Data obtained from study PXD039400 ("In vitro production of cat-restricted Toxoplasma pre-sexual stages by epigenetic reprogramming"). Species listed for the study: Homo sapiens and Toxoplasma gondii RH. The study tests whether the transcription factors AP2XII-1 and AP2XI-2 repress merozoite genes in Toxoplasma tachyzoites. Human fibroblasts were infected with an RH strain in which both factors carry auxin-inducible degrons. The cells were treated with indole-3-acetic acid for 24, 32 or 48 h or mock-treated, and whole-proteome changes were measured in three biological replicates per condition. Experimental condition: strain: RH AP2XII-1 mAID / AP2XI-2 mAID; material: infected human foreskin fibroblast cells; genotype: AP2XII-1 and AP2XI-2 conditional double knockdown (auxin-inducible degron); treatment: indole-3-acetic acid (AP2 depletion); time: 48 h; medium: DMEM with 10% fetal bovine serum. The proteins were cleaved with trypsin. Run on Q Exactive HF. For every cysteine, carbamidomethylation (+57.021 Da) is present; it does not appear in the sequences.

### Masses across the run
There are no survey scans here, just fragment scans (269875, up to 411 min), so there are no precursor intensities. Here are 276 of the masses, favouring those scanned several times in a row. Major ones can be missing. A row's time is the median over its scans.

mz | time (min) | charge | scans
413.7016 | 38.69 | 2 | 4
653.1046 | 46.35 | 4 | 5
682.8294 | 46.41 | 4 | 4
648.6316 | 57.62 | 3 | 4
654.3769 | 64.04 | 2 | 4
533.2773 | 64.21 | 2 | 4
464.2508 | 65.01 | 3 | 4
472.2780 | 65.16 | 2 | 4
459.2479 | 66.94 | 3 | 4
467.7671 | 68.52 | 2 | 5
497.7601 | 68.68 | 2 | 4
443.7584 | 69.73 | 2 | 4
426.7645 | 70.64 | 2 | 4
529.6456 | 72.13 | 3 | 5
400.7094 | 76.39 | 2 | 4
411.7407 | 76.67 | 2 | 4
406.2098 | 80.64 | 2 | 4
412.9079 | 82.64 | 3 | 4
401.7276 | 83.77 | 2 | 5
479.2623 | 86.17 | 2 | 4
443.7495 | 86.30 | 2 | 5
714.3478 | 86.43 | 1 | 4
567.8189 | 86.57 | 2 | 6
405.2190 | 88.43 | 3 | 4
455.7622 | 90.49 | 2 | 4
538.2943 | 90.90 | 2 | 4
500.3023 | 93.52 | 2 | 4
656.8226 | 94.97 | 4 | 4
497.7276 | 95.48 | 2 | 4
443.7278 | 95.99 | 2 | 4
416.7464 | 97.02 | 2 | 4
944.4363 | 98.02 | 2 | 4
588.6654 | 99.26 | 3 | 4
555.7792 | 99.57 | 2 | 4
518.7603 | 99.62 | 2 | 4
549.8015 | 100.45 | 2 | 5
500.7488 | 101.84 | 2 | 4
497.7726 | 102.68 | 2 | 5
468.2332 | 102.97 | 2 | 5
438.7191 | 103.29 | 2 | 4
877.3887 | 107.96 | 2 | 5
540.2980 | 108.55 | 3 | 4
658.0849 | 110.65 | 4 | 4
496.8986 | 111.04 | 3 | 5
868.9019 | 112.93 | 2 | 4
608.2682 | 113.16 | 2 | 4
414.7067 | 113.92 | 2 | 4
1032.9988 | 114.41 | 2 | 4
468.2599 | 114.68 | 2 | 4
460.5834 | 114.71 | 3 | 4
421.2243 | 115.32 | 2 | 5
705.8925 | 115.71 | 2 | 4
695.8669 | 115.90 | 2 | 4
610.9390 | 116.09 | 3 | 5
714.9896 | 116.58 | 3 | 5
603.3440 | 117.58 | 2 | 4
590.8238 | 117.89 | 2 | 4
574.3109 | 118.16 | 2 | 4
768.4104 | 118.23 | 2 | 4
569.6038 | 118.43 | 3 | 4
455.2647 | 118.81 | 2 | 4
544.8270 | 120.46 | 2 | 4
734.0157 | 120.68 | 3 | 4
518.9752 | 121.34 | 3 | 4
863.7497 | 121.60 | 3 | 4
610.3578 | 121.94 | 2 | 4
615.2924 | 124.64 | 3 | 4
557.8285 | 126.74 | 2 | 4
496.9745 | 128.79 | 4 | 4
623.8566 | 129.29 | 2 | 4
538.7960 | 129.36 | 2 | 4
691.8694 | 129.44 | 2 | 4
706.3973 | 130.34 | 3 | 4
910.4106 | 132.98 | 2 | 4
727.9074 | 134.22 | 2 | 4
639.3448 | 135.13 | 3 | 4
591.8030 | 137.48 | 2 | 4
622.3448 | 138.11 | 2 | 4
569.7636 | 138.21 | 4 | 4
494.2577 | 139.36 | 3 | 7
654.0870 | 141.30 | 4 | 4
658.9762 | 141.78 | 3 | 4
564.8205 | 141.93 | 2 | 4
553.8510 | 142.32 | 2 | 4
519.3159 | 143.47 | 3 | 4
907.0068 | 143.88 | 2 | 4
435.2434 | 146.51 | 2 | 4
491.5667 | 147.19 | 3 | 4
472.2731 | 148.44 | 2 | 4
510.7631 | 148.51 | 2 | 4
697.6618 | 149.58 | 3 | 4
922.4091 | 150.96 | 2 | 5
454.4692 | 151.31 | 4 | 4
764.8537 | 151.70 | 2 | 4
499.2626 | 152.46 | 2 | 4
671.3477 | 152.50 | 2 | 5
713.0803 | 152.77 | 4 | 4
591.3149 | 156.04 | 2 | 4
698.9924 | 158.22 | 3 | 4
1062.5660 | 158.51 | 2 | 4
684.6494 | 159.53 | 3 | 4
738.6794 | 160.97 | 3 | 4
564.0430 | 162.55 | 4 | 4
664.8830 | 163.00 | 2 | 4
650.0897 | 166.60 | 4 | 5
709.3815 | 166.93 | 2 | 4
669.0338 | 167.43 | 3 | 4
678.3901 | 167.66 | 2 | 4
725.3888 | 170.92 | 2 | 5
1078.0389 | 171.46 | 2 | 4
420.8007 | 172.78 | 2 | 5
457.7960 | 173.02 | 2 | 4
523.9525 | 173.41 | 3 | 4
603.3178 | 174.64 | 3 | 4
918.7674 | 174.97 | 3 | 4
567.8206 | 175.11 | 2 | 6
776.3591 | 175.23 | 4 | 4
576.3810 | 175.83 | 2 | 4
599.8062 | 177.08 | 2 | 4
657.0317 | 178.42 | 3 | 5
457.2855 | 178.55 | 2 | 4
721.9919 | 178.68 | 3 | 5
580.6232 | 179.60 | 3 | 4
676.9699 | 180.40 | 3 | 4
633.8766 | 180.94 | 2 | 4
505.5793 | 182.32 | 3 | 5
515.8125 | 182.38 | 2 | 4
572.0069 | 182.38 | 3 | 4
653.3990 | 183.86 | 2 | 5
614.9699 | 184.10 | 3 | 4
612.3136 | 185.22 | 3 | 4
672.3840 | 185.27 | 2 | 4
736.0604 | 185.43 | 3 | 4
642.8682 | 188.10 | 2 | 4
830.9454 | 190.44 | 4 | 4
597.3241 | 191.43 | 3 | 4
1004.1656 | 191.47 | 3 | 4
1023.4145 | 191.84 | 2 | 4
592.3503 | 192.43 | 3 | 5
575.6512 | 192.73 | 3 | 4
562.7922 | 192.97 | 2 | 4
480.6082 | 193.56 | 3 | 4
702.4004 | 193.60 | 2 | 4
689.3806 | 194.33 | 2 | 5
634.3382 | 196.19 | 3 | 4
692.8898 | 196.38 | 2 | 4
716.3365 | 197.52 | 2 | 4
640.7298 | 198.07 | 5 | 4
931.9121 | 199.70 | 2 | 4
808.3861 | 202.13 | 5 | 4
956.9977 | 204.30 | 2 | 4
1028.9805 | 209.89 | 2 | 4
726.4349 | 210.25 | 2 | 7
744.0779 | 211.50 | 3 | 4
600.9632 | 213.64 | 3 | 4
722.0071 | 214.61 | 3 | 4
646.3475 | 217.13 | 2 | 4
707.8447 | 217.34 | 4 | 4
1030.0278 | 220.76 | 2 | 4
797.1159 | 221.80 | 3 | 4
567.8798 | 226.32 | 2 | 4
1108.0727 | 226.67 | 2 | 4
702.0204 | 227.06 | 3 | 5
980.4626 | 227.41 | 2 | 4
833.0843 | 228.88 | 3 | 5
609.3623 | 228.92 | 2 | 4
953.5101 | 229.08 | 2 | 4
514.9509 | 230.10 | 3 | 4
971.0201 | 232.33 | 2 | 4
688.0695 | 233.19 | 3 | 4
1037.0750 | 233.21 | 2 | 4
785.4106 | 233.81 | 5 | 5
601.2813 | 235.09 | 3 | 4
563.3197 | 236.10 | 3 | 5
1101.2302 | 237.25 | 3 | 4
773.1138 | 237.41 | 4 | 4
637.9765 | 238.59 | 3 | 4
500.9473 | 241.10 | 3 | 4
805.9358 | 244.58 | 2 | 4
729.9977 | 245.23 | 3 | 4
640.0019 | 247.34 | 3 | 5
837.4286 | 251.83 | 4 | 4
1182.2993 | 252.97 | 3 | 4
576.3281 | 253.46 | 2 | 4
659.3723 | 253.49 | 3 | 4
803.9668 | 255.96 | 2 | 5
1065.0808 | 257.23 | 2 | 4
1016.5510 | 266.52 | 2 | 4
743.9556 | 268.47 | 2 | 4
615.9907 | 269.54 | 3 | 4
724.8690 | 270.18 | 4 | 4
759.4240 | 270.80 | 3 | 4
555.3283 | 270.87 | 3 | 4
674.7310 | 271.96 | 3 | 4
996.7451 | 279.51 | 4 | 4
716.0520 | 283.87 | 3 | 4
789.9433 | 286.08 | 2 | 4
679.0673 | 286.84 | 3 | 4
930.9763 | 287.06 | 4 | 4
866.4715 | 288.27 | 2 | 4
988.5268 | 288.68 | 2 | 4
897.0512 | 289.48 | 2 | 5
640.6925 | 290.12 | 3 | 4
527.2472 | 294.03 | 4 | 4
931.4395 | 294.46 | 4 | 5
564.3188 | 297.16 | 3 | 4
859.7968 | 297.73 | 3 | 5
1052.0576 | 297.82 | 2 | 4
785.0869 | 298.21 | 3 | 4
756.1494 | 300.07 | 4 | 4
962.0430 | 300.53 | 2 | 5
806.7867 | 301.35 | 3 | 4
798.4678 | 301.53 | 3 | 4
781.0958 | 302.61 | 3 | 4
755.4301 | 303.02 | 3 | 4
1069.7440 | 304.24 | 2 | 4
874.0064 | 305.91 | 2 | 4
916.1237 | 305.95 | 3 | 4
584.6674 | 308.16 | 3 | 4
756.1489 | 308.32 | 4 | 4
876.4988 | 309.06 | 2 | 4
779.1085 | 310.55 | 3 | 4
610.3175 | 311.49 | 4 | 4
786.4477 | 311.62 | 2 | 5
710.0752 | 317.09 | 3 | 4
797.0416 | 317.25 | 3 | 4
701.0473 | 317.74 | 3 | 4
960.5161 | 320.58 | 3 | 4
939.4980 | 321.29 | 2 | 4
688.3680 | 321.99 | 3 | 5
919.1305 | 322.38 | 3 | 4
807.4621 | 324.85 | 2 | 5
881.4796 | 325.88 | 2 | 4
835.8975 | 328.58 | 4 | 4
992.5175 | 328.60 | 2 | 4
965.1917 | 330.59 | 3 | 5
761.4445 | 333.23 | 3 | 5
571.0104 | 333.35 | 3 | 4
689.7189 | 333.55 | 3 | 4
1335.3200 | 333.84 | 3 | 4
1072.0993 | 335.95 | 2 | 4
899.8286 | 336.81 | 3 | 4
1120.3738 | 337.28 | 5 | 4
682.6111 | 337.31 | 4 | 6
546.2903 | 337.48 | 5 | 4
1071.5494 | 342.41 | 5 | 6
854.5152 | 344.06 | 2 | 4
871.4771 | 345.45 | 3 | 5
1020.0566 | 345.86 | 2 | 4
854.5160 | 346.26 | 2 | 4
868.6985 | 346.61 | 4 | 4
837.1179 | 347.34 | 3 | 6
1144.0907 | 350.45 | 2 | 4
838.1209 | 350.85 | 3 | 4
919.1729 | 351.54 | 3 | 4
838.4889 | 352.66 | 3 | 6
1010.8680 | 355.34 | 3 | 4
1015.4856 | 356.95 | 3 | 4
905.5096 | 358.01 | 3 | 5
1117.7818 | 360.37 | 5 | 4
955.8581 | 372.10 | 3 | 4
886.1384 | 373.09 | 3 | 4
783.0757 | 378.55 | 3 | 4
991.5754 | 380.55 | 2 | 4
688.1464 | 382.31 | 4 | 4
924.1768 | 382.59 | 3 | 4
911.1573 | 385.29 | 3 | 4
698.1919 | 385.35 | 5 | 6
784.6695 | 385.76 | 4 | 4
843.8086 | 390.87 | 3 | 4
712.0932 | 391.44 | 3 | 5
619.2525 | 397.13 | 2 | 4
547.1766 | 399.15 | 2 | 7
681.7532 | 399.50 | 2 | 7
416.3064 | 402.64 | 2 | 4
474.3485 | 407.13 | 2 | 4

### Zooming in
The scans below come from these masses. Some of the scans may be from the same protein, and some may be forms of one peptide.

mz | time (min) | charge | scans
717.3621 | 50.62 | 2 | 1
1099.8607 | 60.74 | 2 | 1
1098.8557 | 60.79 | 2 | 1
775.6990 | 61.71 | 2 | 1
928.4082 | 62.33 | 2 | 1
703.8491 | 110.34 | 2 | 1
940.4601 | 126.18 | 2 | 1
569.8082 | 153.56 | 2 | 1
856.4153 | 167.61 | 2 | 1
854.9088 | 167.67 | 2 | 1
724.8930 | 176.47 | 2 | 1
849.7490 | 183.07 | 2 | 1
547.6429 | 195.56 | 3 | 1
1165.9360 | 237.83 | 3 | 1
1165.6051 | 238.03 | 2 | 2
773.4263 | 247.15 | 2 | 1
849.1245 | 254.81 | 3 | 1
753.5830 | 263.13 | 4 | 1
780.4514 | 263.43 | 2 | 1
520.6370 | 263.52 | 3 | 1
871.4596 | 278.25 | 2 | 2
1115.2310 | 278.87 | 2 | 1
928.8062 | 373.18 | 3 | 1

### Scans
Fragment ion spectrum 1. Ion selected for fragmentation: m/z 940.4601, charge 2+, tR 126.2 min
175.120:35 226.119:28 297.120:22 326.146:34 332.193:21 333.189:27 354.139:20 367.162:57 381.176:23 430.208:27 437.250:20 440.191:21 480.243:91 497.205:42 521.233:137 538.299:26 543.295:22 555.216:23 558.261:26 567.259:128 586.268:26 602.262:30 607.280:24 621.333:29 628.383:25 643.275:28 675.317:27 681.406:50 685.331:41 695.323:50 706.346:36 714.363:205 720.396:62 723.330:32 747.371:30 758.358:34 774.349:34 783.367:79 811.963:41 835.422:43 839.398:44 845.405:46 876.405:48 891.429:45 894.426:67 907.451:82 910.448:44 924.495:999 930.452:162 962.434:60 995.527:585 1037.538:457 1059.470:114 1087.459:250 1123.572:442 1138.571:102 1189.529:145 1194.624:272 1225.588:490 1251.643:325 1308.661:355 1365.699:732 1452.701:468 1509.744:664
Fragment assignments:
m/z 175.120: y1
m/z 333.189: y3
m/z 354.139: b5-NH3
m/z 497.205: b7-H2O
m/z 555.216: b8-NH3
m/z 714.363: y6
m/z 907.451: y8-NH3
m/z 924.495: y8
m/z 995.527: y9
m/z 1123.572: y10
m/z 1194.624: y11
m/z 1251.643: y12
m/z 1308.661: y13
m/z 1365.699: y14
m/z 1452.701: y15
m/z 1509.744: y16
Best hit: GGQGAGSGGGAQAPIFSFGTR
Match confidence: confident
Protein: HECT-type E3 ubiquitin transferase (BN1205_050260, A0A0F7UT05, Toxoplasma gondii)

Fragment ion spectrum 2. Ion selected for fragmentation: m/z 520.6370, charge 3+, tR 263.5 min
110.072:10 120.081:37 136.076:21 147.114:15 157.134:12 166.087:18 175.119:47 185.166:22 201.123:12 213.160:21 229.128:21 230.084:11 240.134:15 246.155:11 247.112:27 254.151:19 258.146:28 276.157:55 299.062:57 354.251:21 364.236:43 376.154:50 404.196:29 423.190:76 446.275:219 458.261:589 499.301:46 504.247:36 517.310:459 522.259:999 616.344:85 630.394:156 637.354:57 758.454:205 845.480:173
Fragment assignments:
m/z 120.081: imm F
m/z 175.119: y1
m/z 185.166: a2
m/z 201.123: internal SL
m/z 213.160: b2
m/z 229.128: y2-NH3
m/z 246.155: y2
m/z 404.196: internal FQQ
m/z 446.275: y4
m/z 499.301: y5-H2O
m/z 517.310: y5
m/z 616.344: b5
m/z 630.394: y6
m/z 758.454: y8
m/z 845.480: y9
Best hit: VLFQQVSGALASLAR
Match confidence: confident
Protein: HECT-type E3 ubiquitin transferase (BN1205_050260, A0A0F7UT05, Toxoplasma gondii)

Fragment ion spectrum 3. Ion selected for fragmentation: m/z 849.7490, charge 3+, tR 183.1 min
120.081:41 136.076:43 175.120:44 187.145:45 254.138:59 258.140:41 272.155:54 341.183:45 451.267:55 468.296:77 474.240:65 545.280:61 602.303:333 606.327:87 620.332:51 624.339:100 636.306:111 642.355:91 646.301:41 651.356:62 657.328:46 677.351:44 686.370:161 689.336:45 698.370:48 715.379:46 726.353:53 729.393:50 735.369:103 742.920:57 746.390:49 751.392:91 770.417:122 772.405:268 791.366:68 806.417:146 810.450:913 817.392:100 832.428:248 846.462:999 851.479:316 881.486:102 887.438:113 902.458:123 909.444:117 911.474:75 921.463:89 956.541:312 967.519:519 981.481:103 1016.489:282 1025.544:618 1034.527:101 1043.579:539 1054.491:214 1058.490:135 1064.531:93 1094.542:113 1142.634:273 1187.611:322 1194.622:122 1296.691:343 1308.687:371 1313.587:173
Fragment assignments:
m/z 120.081: imm F
m/z 175.120: y1
m/z 474.240: y6
m/z 545.280: y7
m/z 602.303: y8
m/z 636.306: y15++
m/z 698.370: y9-NH3
m/z 715.379: y9
m/z 729.393: b8
m/z 772.405: y10
m/z 887.438: y11
m/z 1016.489: y12
Best hit: GSAPLFGVQSFPSPSAEDGLGAGGAGGR as its M+1 isotope
Match confidence: fairly confident
Protein: HECT-type E3 ubiquitin transferase (BN1205_050260, A0A0F7UT05, Toxoplasma gondii)

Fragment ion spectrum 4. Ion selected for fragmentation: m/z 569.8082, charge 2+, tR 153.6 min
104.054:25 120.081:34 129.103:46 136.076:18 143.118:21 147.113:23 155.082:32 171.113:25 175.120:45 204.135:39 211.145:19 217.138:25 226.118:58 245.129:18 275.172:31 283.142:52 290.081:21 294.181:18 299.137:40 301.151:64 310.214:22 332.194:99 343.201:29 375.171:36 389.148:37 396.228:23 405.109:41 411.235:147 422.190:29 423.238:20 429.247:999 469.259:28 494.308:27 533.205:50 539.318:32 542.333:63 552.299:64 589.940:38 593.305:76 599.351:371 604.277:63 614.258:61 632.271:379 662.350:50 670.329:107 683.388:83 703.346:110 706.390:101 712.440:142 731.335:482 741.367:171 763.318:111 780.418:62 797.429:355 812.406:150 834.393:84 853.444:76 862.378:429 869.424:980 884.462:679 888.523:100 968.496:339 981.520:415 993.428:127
Fragment assignments:
m/z 120.081: imm F
m/z 143.118: a2
m/z 171.113: b2
m/z 175.120: y1
m/z 469.259: y3
m/z 670.329: y5
m/z 741.367: y6
m/z 812.406: y7
m/z 869.424: y8
m/z 968.496: y9
Best hit: GLVGAASNFFR
Match confidence: confident
Protein: HECT-type E3 ubiquitin transferase (BN1205_050260, A0A0F7UT05, Toxoplasma gondii)
Another precursor seems to contribute: KDCEVVMMIGLPGAGK (3+, m/z 568.96): y1 147.113, y2 204.135, y3 275.172, y4 332.194, y5 429.247, b4 533.205, y6 542.333, y7 599.351, b5 632.271, y8 712.440, b6 731.335, b7 862.378, b8 993.428

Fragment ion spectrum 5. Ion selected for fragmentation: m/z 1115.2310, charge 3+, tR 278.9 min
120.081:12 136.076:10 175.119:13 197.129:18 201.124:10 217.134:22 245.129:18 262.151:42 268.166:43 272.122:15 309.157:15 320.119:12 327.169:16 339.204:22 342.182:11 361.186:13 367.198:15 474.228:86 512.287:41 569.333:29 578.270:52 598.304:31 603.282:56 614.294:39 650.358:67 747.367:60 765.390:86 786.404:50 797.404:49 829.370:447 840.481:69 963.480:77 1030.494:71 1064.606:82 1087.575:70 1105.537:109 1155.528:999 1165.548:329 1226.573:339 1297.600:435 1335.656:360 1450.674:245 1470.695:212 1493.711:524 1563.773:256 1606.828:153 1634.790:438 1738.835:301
Fragment assignments:
m/z 120.081: imm F
m/z 175.119: y1
m/z 197.129: internal VP
m/z 201.124: internal VT
m/z 245.129: y2-NH3
m/z 262.151: y2
m/z 268.166: internal PVA
m/z 309.157: internal PTQ-H2O
m/z 327.169: internal PTQ
m/z 339.204: internal PVAA
m/z 342.182: internal PFP
m/z 474.228: y4
m/z 512.287: internal PFPVA
m/z 578.270: y10++
m/z 603.282: y5
m/z 747.367: y14++
m/z 797.404: b10-H2O
m/z 829.370: y7
m/z 1155.528: y10
m/z 1226.573: y11
m/z 1297.600: y12
m/z 1450.674: y28++
m/z 1470.695: y29-NH3++
m/z 1493.711: y14
Best hit: LAVTGTGSGAFLSLDDVPFPVAAPTQPEEPDSR as its M+2 isotope
Match confidence: fairly confident
Protein: HECT-type E3 ubiquitin transferase (BN1205_050260, A0A0F7UT05, Toxoplasma gondii)

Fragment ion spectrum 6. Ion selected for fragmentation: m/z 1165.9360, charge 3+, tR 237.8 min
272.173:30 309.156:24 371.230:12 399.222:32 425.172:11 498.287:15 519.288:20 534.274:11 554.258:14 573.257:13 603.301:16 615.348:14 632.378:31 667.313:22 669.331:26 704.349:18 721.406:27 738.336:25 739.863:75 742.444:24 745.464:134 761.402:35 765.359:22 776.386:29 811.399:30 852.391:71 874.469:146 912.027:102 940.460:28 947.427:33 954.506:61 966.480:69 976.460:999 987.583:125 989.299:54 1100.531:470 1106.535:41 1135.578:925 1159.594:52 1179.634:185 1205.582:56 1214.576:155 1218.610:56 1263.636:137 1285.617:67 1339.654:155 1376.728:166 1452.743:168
Fragment assignments:
m/z 272.173: y2
m/z 309.156: internal PPN
m/z 632.378: internal PPNPLL
m/z 976.460: y19++
m/z 987.583: b9
m/z 1100.531: y11
m/z 1159.594: prec-H2O+++
m/z 1214.576: y12
m/z 1285.617: y13
Best hit: ELPPNPLLLPLSSTAPPTQNEANPEGNSSSGIPR as its M+1 isotope
Match confidence: tentative
Protein: HECT-type E3 ubiquitin transferase (BN1205_050260, A0A0F7UT05, Toxoplasma gondii), if the peptide is right

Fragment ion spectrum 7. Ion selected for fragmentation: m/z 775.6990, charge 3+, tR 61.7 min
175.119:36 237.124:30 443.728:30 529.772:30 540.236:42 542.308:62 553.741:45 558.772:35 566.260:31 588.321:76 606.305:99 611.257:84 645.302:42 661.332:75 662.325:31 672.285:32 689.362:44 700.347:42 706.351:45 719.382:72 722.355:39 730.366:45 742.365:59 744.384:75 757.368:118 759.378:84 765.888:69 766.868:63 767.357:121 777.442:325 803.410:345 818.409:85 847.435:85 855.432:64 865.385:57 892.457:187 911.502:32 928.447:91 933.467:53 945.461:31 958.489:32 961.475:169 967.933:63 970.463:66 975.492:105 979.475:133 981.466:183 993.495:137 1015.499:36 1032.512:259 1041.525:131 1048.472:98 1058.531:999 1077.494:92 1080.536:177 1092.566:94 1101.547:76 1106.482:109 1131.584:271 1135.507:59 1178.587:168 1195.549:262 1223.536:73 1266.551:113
Fragment assignments:
m/z 175.119: y1
m/z 443.728: y8-H2O++
m/z 529.772: y10++
m/z 553.741: b13-H2O++
m/z 611.257: b6
m/z 706.351: y6
m/z 803.410: y7
m/z 961.475: y9
m/z 1058.531: y10
m/z 1106.482: b13-H2O
m/z 1266.551: b15
Best hit: VDGMHAPASGGGSAAPGTPSAEMIR as its M+1 isotope
Match confidence: fairly confident
Protein: HECT-type E3 ubiquitin transferase (BN1205_050260, A0A0F7UT05, Toxoplasma gondii)

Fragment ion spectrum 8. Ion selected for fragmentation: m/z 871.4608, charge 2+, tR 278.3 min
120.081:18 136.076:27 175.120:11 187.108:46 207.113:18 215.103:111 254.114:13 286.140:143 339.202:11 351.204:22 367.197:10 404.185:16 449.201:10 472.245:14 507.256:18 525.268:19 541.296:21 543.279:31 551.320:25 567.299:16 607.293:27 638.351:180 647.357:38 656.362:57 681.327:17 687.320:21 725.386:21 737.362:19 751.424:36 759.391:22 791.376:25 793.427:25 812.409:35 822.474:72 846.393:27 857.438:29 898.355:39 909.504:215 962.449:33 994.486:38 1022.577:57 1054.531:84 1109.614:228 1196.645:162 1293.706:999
Fragment assignments:
m/z 120.081: imm F
m/z 136.076: imm Y
m/z 187.108: a2
m/z 215.103: b2
m/z 286.140: b3
m/z 351.204: y3
m/z 449.201: b4
m/z 543.279: internal PSSLSA
m/z 551.320: y5
m/z 638.351: y6
m/z 647.357: y13++
m/z 822.474: y8
m/z 909.504: y9
m/z 1109.614: y11
m/z 1196.645: y12
m/z 1293.706: y13
Best hit: DVAYPSSLSAISSLFGK
Match confidence: confident
Protein: HECT-type E3 ubiquitin transferase (BN1205_050260, A0A0F7UT05, Toxoplasma gondii)

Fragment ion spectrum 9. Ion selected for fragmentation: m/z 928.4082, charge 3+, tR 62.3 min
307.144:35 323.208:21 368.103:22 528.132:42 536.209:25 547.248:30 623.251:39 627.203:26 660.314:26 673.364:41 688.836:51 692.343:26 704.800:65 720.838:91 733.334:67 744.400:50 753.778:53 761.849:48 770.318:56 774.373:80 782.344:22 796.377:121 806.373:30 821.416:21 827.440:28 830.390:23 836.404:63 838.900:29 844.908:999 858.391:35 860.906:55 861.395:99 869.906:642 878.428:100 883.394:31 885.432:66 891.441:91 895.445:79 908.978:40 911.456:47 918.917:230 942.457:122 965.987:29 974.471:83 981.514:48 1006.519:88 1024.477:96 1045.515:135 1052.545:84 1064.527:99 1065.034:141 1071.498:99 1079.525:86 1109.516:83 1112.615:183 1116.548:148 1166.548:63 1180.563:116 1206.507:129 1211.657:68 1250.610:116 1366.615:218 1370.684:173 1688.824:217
Fragment assignments:
m/z 307.144: y2
m/z 323.208: internal PPK
m/z 536.209: y5
m/z 623.251: y6
m/z 770.318: y7
m/z 796.377: y16++
m/z 836.404: y17-NH3++
m/z 844.908: y17++
m/z 883.394: y8
m/z 1366.615: y14
m/z 1688.824: y17
Best hit: SSGASASGEGEGDPPKGPSAGNLFSGGDCK as its M+3 isotope
Match confidence: fairly confident
Protein: HECT-type E3 ubiquitin transferase (BN1205_050260, A0A0F7UT05, Toxoplasma gondii)

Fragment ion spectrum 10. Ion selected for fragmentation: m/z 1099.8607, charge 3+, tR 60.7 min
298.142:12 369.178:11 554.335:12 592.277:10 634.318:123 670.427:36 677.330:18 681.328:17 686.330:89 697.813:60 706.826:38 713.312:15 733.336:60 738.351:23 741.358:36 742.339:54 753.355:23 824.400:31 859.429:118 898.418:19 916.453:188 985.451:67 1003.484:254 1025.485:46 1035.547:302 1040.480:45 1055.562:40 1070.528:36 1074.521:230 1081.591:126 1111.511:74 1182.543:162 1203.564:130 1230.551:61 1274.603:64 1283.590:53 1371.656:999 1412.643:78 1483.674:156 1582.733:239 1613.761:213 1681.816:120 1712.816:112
Fragment assignments:
m/z 298.142: internal PAE
m/z 369.178: internal PAEA
m/z 634.318: y6
m/z 677.330: y14-H2O++
m/z 686.330: y14++
m/z 697.813: b15-H2O++
m/z 706.826: b15++
m/z 713.312: b8-H2O
m/z 733.336: b16-H2O++
m/z 741.358: y15-H2O++
m/z 742.339: b16++
m/z 859.429: y8
m/z 916.453: y9
m/z 1003.484: y10
m/z 1074.521: y11
m/z 1111.511: b12
m/z 1182.543: b13
m/z 1203.564: y12
m/z 1274.603: y13
m/z 1283.590: b14
m/z 1371.656: y14
m/z 1412.643: b15
m/z 1483.674: b16
m/z 1582.733: b17
m/z 1613.761: y17
m/z 1681.816: b18
m/z 1712.816: y18
Best hit: ATEAESAAATHAATEAVVGGQPAEASGPQPTSSSR as its M+3 isotope
Match confidence: confident
Protein: HECT-type E3 ubiquitin transferase (BN1205_050260, A0A0F7UT05, Toxoplasma gondii)

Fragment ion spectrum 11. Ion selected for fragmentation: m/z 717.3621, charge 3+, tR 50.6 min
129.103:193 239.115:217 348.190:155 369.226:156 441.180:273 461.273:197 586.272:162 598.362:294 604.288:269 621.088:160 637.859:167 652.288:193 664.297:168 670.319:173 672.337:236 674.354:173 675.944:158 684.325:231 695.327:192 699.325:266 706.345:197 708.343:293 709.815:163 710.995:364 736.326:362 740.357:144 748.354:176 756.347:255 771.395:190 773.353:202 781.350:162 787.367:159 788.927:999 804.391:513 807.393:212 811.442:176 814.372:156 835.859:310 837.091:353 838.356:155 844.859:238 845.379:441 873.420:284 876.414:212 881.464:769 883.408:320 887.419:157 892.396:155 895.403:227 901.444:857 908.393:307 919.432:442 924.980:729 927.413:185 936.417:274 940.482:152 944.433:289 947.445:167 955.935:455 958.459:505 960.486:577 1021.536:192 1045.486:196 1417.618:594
Fragment assignments:
m/z 129.103: y1-H2O
m/z 598.362: y6
m/z 604.288: b13-H2O++
m/z 637.859: y13++
m/z 788.927: y17++
m/z 881.464: y19++
m/z 924.980: y20++
m/z 936.417: b21-H2O++
m/z 960.486: y21++
Best hit: NDASGQGSSAPRPGPTAPGPSLK as its M+1 isotope
Match confidence: fairly confident
Protein: HECT-type E3 ubiquitin transferase (BN1205_050260, A0A0F7UT05, Toxoplasma gondii)

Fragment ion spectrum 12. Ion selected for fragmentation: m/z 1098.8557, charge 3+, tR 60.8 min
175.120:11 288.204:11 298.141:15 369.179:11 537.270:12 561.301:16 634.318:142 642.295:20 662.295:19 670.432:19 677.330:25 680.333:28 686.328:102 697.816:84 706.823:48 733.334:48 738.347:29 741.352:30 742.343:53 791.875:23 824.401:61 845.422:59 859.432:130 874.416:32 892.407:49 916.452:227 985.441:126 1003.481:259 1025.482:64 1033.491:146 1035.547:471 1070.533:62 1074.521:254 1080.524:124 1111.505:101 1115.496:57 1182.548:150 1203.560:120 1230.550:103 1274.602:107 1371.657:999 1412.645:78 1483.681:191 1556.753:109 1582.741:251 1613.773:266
Fragment assignments:
m/z 175.120: y1
m/z 298.141: internal PAE
m/z 369.179: internal PAEA
m/z 537.270: y5
m/z 634.318: y6
m/z 642.295: b14++
m/z 677.330: y14-H2O++
m/z 686.328: y14++
m/z 697.816: b15-H2O++
m/z 706.823: b15++
m/z 733.334: b16-H2O++
m/z 741.352: y15-H2O++
m/z 742.343: b16++
m/z 791.875: b17++
m/z 859.432: y8
m/z 916.452: y9
m/z 1003.481: y10
m/z 1074.521: y11
m/z 1111.505: b12
m/z 1182.548: b13
m/z 1203.560: y12
m/z 1274.602: y13
m/z 1371.657: y14
m/z 1412.645: b15
m/z 1483.681: b16
m/z 1556.753: y16
m/z 1582.741: b17
m/z 1613.773: y17
Best hit: ATEAESAAATHAATEAVVGGQPAEASGPQPTSSSR
Match confidence: confident
Protein: HECT-type E3 ubiquitin transferase (BN1205_050260, A0A0F7UT05, Toxoplasma gondii)

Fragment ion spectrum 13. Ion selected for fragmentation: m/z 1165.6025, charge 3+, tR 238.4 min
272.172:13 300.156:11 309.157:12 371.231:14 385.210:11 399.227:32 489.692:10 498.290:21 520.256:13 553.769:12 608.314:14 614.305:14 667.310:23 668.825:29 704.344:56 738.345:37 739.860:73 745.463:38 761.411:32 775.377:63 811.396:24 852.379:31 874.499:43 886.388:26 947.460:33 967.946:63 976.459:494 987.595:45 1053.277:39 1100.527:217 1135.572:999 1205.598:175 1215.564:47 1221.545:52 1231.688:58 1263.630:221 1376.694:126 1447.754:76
Fragment assignments:
m/z 272.172: y2
m/z 300.156: y6-NH3++
m/z 309.157: internal PPN
m/z 385.210: internal PLSS
m/z 761.411: b7
m/z 874.499: b8
m/z 967.946: y19-NH3++
m/z 976.459: y19++
m/z 987.595: b9
m/z 1100.527: y11
Best hit: ELPPNPLLLPLSSTAPPTQNEANPEGNSSSGIPR
Match confidence: tentative
Lower-ranked matches: VLDAVPPSTHPM[Oxidation]TQLVMAAAALQPTSELAQAYR as its M+1 isotope - doubtful
More than one sequence is compatible with the scan.
Protein: HECT-type E3 ubiquitin transferase (BN1205_050260, A0A0F7UT05, Toxoplasma gondii), if the peptide is right

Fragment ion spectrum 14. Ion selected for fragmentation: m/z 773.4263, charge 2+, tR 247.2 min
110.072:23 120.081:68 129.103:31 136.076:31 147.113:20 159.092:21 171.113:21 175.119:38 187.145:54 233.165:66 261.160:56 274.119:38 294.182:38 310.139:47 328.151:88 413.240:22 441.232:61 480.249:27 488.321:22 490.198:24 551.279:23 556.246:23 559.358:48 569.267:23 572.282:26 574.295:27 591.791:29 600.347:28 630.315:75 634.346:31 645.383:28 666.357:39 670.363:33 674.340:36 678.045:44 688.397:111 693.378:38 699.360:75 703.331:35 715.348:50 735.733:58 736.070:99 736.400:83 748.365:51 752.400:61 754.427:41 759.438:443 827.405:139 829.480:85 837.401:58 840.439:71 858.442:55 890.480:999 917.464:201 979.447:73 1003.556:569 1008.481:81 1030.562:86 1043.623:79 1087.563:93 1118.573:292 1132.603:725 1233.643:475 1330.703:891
Fragment assignments:
m/z 175.119: y1
m/z 187.145: a2
m/z 294.182: b3-H2O
m/z 310.139: internal PTE-H2O
m/z 328.151: internal PTE
m/z 413.240: b4
m/z 441.232: internal LPTE
m/z 488.321: y4
m/z 559.358: y5
m/z 688.397: y6
m/z 759.438: y7
m/z 890.480: y8
m/z 1003.556: y9
m/z 1132.603: y10
m/z 1233.643: y11
m/z 1330.703: y12
Best hit: TLPTEIMAEASLLR as its M+1 isotope
Match confidence: confident
Protein: HECT-type E3 ubiquitin transferase (BN1205_050260, A0A0F7UT05, Toxoplasma gondii)

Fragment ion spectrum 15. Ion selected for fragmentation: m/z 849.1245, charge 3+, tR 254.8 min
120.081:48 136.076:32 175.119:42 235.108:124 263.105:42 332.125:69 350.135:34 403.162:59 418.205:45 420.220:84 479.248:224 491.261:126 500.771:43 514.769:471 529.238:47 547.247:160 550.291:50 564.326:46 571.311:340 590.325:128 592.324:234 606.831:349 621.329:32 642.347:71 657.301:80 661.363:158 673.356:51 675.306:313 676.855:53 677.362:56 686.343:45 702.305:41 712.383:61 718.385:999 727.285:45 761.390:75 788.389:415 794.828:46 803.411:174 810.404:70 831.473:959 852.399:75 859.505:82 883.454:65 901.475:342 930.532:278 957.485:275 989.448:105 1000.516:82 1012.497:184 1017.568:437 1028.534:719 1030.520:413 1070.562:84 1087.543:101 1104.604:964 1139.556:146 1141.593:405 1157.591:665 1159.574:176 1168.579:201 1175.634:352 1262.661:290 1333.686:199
Fragment assignments:
m/z 175.119: y1
m/z 420.220: y4
m/z 479.248: b12++
m/z 491.261: y5
m/z 500.771: y11-NH3++
m/z 514.769: b13++
m/z 564.326: a7
m/z 571.311: b14++
m/z 590.325: y6
m/z 592.324: b7
m/z 606.831: b15++
m/z 642.347: b16++
m/z 661.363: y7
m/z 676.855: b17-H2O++
m/z 677.362: b17-H2O++ isotope
m/z 712.383: b18-H2O++
m/z 718.385: y8
m/z 803.411: b10
m/z 831.473: y9
m/z 930.532: y10
m/z 957.485: b12
m/z 1017.568: y11
m/z 1028.534: b13
m/z 1104.604: y12
m/z 1141.593: b14
m/z 1175.634: y13
m/z 1262.661: y14
m/z 1333.686: y15
Best hit: AAAAGHLPGGPGALAASASSVLGAVAGSTR
Match confidence: confident
Protein: HECT-type E3 ubiquitin transferase (BN1205_050260, A0A0F7UT05, Toxoplasma gondii)

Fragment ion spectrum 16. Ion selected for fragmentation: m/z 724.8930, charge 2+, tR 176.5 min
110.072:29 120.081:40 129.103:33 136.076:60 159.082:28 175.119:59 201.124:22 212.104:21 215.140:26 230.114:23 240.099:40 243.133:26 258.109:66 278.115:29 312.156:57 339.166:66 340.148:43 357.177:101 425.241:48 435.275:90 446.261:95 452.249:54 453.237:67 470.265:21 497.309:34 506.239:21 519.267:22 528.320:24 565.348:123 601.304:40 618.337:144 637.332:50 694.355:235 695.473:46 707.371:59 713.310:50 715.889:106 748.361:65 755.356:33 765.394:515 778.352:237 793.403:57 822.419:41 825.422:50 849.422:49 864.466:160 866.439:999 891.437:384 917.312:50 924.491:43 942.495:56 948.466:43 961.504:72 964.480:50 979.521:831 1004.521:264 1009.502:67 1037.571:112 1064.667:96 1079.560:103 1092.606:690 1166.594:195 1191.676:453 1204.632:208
Fragment assignments:
m/z 120.081: imm F
m/z 175.119: y1
m/z 215.140: internal LT
m/z 230.114: a2
m/z 240.099: b2-H2O
m/z 258.109: b2
m/z 339.166: b3-H2O
m/z 340.148: b3-NH3
m/z 357.177: b3
m/z 435.275: y3
m/z 452.249: b4-H2O
m/z 453.237: b4-NH3
m/z 470.265: b4
m/z 637.332: y5
m/z 694.355: y6
m/z 715.889: prec-H2O++
m/z 748.361: y7-NH3
m/z 765.394: y7
m/z 866.439: y8
m/z 961.504: y9-H2O
m/z 979.521: y9
m/z 1092.606: y10
m/z 1191.676: y11
Best hit: QEVLLTAGSDFLR
Match confidence: confident
Protein: HECT-type E3 ubiquitin transferase (BN1205_050260, A0A0F7UT05, Toxoplasma gondii)

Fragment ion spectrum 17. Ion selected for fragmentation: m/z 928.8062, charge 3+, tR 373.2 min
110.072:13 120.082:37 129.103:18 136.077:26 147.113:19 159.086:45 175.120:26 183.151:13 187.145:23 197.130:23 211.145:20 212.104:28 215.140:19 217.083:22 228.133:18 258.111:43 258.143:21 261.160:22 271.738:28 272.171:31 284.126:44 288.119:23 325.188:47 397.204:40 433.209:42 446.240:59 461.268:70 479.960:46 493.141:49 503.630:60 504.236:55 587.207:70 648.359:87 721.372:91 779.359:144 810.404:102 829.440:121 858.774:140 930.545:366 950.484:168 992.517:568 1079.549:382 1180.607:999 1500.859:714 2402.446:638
Fragment assignments:
m/z 120.082: imm F
m/z 136.077: imm Y
m/z 175.120: y1
m/z 183.151: internal PI-CO
m/z 187.145: internal TL-CO
m/z 197.130: internal TL-H2O
m/z 211.145: internal PI
m/z 215.140: internal TL
m/z 228.133: internal IN
m/z 261.160: internal LF
m/z 272.171: y2
m/z 284.126: b3-H2O
m/z 325.188: internal PIN
m/z 397.204: b4-H2O
m/z 446.240: y4
m/z 721.372: y6
m/z 992.517: y9
m/z 1079.549: y10
m/z 1180.607: y11
Best hit: EATLEYPINVLM[Oxidation]TLTSGTLFQSSPR
Match confidence: fairly confident
Protein: HECT-type E3 ubiquitin transferase (BN1205_050260, A0A0F7UT05, Toxoplasma gondii)

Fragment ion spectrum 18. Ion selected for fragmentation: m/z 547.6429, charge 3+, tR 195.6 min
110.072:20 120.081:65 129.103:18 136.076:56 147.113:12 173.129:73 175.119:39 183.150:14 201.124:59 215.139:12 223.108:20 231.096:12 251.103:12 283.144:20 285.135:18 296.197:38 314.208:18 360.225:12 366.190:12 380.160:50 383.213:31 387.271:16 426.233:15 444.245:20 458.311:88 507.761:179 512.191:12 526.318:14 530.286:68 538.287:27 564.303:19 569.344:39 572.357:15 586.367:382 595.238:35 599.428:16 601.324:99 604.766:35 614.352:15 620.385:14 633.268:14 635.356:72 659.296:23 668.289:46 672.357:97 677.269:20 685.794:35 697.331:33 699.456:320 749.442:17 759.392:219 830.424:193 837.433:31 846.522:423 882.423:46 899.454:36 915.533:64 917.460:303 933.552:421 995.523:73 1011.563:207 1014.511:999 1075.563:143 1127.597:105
Fragment assignments:
m/z 110.072: imm H
m/z 120.081: imm F
m/z 173.129: a2
m/z 175.119: y1
m/z 201.124: b2
m/z 215.139: internal LT
m/z 296.197: b3-H2O
m/z 314.208: b3
m/z 366.190: y3-NH3
m/z 383.213: y3
m/z 507.761: y10++
m/z 530.286: y4
m/z 564.303: y11++
m/z 601.324: y5
m/z 672.357: y6
m/z 759.392: y7
m/z 830.424: y8
m/z 899.454: y9-H2O
m/z 917.460: y9
m/z 1014.511: y10
m/z 1127.597: y11
Best hit: SLLTVLPSASAAFAHR
Match confidence: confident
Protein: HECT-type E3 ubiquitin transferase (BN1205_050260, A0A0F7UT05, Toxoplasma gondii)
Another precursor seems to contribute: KVDTIGLVFHPPNM[Oxidation]FINVK (4+, m/z 547.05): y1 147.113, y3 360.225, b4 444.245, b6 614.352, y9 1075.563

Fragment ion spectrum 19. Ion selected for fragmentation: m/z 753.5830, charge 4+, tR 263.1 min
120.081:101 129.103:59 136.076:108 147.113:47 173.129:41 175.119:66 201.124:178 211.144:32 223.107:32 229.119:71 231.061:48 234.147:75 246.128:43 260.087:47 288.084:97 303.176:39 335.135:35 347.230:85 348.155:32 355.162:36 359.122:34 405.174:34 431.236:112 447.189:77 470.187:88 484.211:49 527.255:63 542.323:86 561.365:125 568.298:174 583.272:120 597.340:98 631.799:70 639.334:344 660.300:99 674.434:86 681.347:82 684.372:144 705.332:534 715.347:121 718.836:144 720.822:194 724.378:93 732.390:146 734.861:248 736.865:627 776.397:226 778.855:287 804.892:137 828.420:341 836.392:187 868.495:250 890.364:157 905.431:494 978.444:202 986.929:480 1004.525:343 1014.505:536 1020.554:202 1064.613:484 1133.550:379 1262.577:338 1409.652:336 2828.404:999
Fragment assignments:
m/z 120.081: imm F
m/z 136.076: imm Y
m/z 175.119: y1
m/z 231.061: b2
m/z 260.087: a3
m/z 288.084: b3
m/z 303.176: y2
m/z 335.135: internal YGN
m/z 348.155: internal FEA
m/z 359.122: b4
m/z 405.174: internal AGFE
m/z 431.236: y3
m/z 568.298: y4
m/z 631.799: y10++
m/z 639.334: y5
m/z 705.332: y11++
m/z 776.397: y6
m/z 778.855: y12++
m/z 905.431: y7
m/z 978.444: y16-NH3++
m/z 986.929: y16++
m/z 1133.550: y9
m/z 1262.577: y10
m/z 1409.652: y11
Best hit: DDGAGFEALYGNMNFFEEVEHAHQQR
Match confidence: confident
Protein: HECT-type E3 ubiquitin transferase (BN1205_050260, A0A0F7UT05, Toxoplasma gondii)

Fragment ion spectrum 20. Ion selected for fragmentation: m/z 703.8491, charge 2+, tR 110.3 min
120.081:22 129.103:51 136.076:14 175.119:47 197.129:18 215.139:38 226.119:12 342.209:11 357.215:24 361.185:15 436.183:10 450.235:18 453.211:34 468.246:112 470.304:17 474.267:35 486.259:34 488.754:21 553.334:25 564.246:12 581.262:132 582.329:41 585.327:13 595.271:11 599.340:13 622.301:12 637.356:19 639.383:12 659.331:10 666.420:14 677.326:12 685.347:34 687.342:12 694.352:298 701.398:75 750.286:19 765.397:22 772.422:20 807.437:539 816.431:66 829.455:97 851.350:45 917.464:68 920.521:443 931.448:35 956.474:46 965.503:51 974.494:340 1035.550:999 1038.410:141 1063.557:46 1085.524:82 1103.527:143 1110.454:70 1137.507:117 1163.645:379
Fragment assignments:
m/z 120.081: imm F
m/z 129.103: a2
m/z 175.119: y1
m/z 361.185: y3
m/z 450.235: y8-H2O++
m/z 474.267: y4
m/z 701.398: y6
m/z 816.431: y7
m/z 917.464: y8
m/z 956.474: y9-H2O
m/z 974.494: y9
m/z 1085.524: b11-H2O
m/z 1103.527: b11
Best hit: VGFEGTDNLLGER
Match confidence: confident
Protein: HECT-type E3 ubiquitin transferase (BN1205_050260, A0A0F7UT05, Toxoplasma gondii)

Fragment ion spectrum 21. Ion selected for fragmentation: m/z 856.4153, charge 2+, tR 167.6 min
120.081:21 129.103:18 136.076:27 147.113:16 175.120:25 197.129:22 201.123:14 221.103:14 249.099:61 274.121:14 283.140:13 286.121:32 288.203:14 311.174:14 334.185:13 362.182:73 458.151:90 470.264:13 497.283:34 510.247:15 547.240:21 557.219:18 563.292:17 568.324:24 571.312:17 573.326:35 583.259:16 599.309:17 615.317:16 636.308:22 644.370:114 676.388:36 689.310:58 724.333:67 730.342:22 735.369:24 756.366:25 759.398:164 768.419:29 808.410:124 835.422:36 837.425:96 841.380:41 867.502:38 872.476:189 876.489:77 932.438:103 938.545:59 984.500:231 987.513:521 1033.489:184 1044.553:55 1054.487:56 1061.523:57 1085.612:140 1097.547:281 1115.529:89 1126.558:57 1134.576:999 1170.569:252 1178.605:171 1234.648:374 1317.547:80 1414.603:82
Fragment assignments:
m/z 120.081: imm F
m/z 175.120: y1
m/z 288.203: y2
m/z 458.151: b5-H2O
m/z 557.219: b6-H2O
m/z 644.370: y5
m/z 759.398: y6
m/z 872.476: y7
m/z 987.513: y8
m/z 1134.576: y9
Best hit: ESSGDVFDIDQEVLR as its M+3 isotope
Match confidence: confident
Protein: HECT-type E3 ubiquitin transferase (BN1205_050260, A0A0F7UT05, Toxoplasma gondii)

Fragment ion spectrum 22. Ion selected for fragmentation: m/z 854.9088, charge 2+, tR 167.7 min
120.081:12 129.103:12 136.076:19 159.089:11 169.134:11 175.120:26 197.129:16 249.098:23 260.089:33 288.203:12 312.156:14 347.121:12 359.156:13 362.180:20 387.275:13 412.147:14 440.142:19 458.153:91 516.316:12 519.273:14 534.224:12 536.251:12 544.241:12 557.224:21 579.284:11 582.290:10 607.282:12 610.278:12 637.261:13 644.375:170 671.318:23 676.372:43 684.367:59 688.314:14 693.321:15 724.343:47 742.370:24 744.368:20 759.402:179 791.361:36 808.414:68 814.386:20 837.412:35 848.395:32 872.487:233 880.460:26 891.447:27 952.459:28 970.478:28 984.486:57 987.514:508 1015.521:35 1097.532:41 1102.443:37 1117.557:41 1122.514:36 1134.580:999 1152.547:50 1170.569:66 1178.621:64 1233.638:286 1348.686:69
Fragment assignments:
m/z 120.081: imm F
m/z 175.120: y1
m/z 260.089: internal SGD
m/z 288.203: y2
m/z 347.121: internal SSGD
m/z 359.156: internal SGDV
m/z 387.275: y3
m/z 458.153: b5-H2O
m/z 516.316: y4
m/z 557.224: b6-H2O
m/z 644.375: y5
m/z 742.370: y6-NH3
m/z 759.402: y6
m/z 872.487: y7
m/z 970.478: y8-NH3
m/z 987.514: y8
m/z 1117.557: y9-NH3
m/z 1134.580: y9
m/z 1348.686: y11
Best hit: ESSGDVFDIDQEVLR
Match confidence: confident
Protein: HECT-type E3 ubiquitin transferase (BN1205_050260, A0A0F7UT05, Toxoplasma gondii)

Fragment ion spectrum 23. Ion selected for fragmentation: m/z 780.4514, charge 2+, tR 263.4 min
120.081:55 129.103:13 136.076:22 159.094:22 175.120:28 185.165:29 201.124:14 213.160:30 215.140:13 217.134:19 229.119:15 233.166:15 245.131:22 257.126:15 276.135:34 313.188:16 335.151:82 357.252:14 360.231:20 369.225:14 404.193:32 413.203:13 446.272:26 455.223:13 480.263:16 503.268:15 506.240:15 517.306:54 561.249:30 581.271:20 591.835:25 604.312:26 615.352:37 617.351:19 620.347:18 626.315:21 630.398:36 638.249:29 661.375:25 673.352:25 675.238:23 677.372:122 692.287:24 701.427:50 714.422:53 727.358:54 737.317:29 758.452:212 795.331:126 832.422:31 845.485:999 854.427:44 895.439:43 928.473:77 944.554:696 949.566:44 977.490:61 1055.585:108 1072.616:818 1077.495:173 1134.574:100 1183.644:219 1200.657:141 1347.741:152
Same neutral mass as scan 2, in a different charge state and at about the same time. Shared peaks include that scan's b2, y1, y4, y5, y6, y8 and y9.
Fragment assignments:
m/z 120.081: imm F
m/z 175.120: y1
m/z 185.165: a2
m/z 201.124: internal SL
m/z 213.160: b2
m/z 257.126: internal QQ
m/z 276.135: internal FQ
m/z 313.188: internal GALA
m/z 360.231: b3
m/z 404.193: internal FQQ
m/z 446.272: y4
m/z 517.306: y5
m/z 591.835: y12-H2O++
m/z 630.398: y6
m/z 701.427: y7
m/z 758.452: y8
m/z 845.485: y9
m/z 944.554: y10
m/z 1055.585: y11-NH3
m/z 1072.616: y11
m/z 1183.644: b12-H2O
m/z 1200.657: y12
m/z 1347.741: y13
Best hit: VLFQQVSGALASLAR
Match confidence: confident
Protein: HECT-type E3 ubiquitin transferase (BN1205_050260, A0A0F7UT05, Toxoplasma gondii)

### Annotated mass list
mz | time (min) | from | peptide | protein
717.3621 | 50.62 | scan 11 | NDASGQGSSAPRPGPTAPGPSLK as its M+1 isotope | HECT-type E3 ubiquitin transferase (A0A0F7UT05)
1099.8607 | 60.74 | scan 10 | ATEAESAAATHAATEAVVGGQPAEASGPQPTSSSR as its M+3 isotope | HECT-type E3 ubiquitin transferase (A0A0F7UT05)
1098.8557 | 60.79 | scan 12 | ATEAESAAATHAATEAVVGGQPAEASGPQPTSSSR | HECT-type E3 ubiquitin transferase (A0A0F7UT05)
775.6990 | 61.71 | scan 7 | VDGMHAPASGGGSAAPGTPSAEMIR as its M+1 isotope | HECT-type E3 ubiquitin transferase (A0A0F7UT05)
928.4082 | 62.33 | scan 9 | SSGASASGEGEGDPPKGPSAGNLFSGGDCK as its M+3 isotope | HECT-type E3 ubiquitin transferase (A0A0F7UT05)
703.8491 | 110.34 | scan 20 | VGFEGTDNLLGER | HECT-type E3 ubiquitin transferase (A0A0F7UT05)
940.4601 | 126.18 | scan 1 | GGQGAGSGGGAQAPIFSFGTR | HECT-type E3 ubiquitin transferase (A0A0F7UT05)
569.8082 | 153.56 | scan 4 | GLVGAASNFFR | HECT-type E3 ubiquitin transferase (A0A0F7UT05)
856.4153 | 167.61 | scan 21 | ESSGDVFDIDQEVLR as its M+3 isotope | HECT-type E3 ubiquitin transferase (A0A0F7UT05)
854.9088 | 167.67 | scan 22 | ESSGDVFDIDQEVLR | HECT-type E3 ubiquitin transferase (A0A0F7UT05)
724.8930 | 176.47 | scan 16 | QEVLLTAGSDFLR | HECT-type E3 ubiquitin transferase (A0A0F7UT05)
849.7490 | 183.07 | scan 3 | GSAPLFGVQSFPSPSAEDGLGAGGAGGR as its M+1 isotope | HECT-type E3 ubiquitin transferase (A0A0F7UT05)
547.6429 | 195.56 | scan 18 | SLLTVLPSASAAFAHR | HECT-type E3 ubiquitin transferase (A0A0F7UT05)
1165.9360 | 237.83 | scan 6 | ELPPNPLLLPLSSTAPPTQNEANPEGNSSSGIPR as its M+1 isotope (uncertain) | HECT-type E3 ubiquitin transferase (A0A0F7UT05), if the peptide is right
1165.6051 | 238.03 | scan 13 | ELPPNPLLLPLSSTAPPTQNEANPEGNSSSGIPR (uncertain) | HECT-type E3 ubiquitin transferase (A0A0F7UT05), if the peptide is right
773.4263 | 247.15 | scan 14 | TLPTEIMAEASLLR as its M+1 isotope | HECT-type E3 ubiquitin transferase (A0A0F7UT05)
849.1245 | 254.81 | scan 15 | AAAAGHLPGGPGALAASASSVLGAVAGSTR | HECT-type E3 ubiquitin transferase (A0A0F7UT05)
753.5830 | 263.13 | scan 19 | DDGAGFEALYGNMNFFEEVEHAHQQR | HECT-type E3 ubiquitin transferase (A0A0F7UT05)
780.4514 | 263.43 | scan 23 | VLFQQVSGALASLAR | HECT-type E3 ubiquitin transferase (A0A0F7UT05)
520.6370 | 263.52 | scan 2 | VLFQQVSGALASLAR | HECT-type E3 ubiquitin transferase (A0A0F7UT05)
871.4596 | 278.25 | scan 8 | DVAYPSSLSAISSLFGK | HECT-type E3 ubiquitin transferase (A0A0F7UT05)
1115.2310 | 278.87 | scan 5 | LAVTGTGSGAFLSLDDVPFPVAAPTQPEEPDSR as its M+2 isotope | HECT-type E3 ubiquitin transferase (A0A0F7UT05)
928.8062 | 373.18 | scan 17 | EATLEYPINVLM[Oxidation]TLTSGTLFQSSPR | HECT-type E3 ubiquitin transferase (A0A0F7UT05)

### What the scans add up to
- Scans 1, 2, 3, 4, 5, 7, 8, 9, 10, 11, 12, 14, 15, 16, 17, 18, 19, 20, 21, 22 and 23: 18 peptides of HECT-type E3 ubiquitin transferase (BN1205_050260, A0A0F7UT05, Toxoplasma gondii). These scans cover residues 4098-4122, 4325-4339, 4359-4373, 4441-4470, 4688-4740, 5289-5299, 5548-5573, 5583-5615, 5907-5941, 6016-6042, 6134-6167, 6206-6233, 6672-6687, 6698-6714 and 7060-7084 of its 8143 residues. Scans 6 and 13 may belong here too.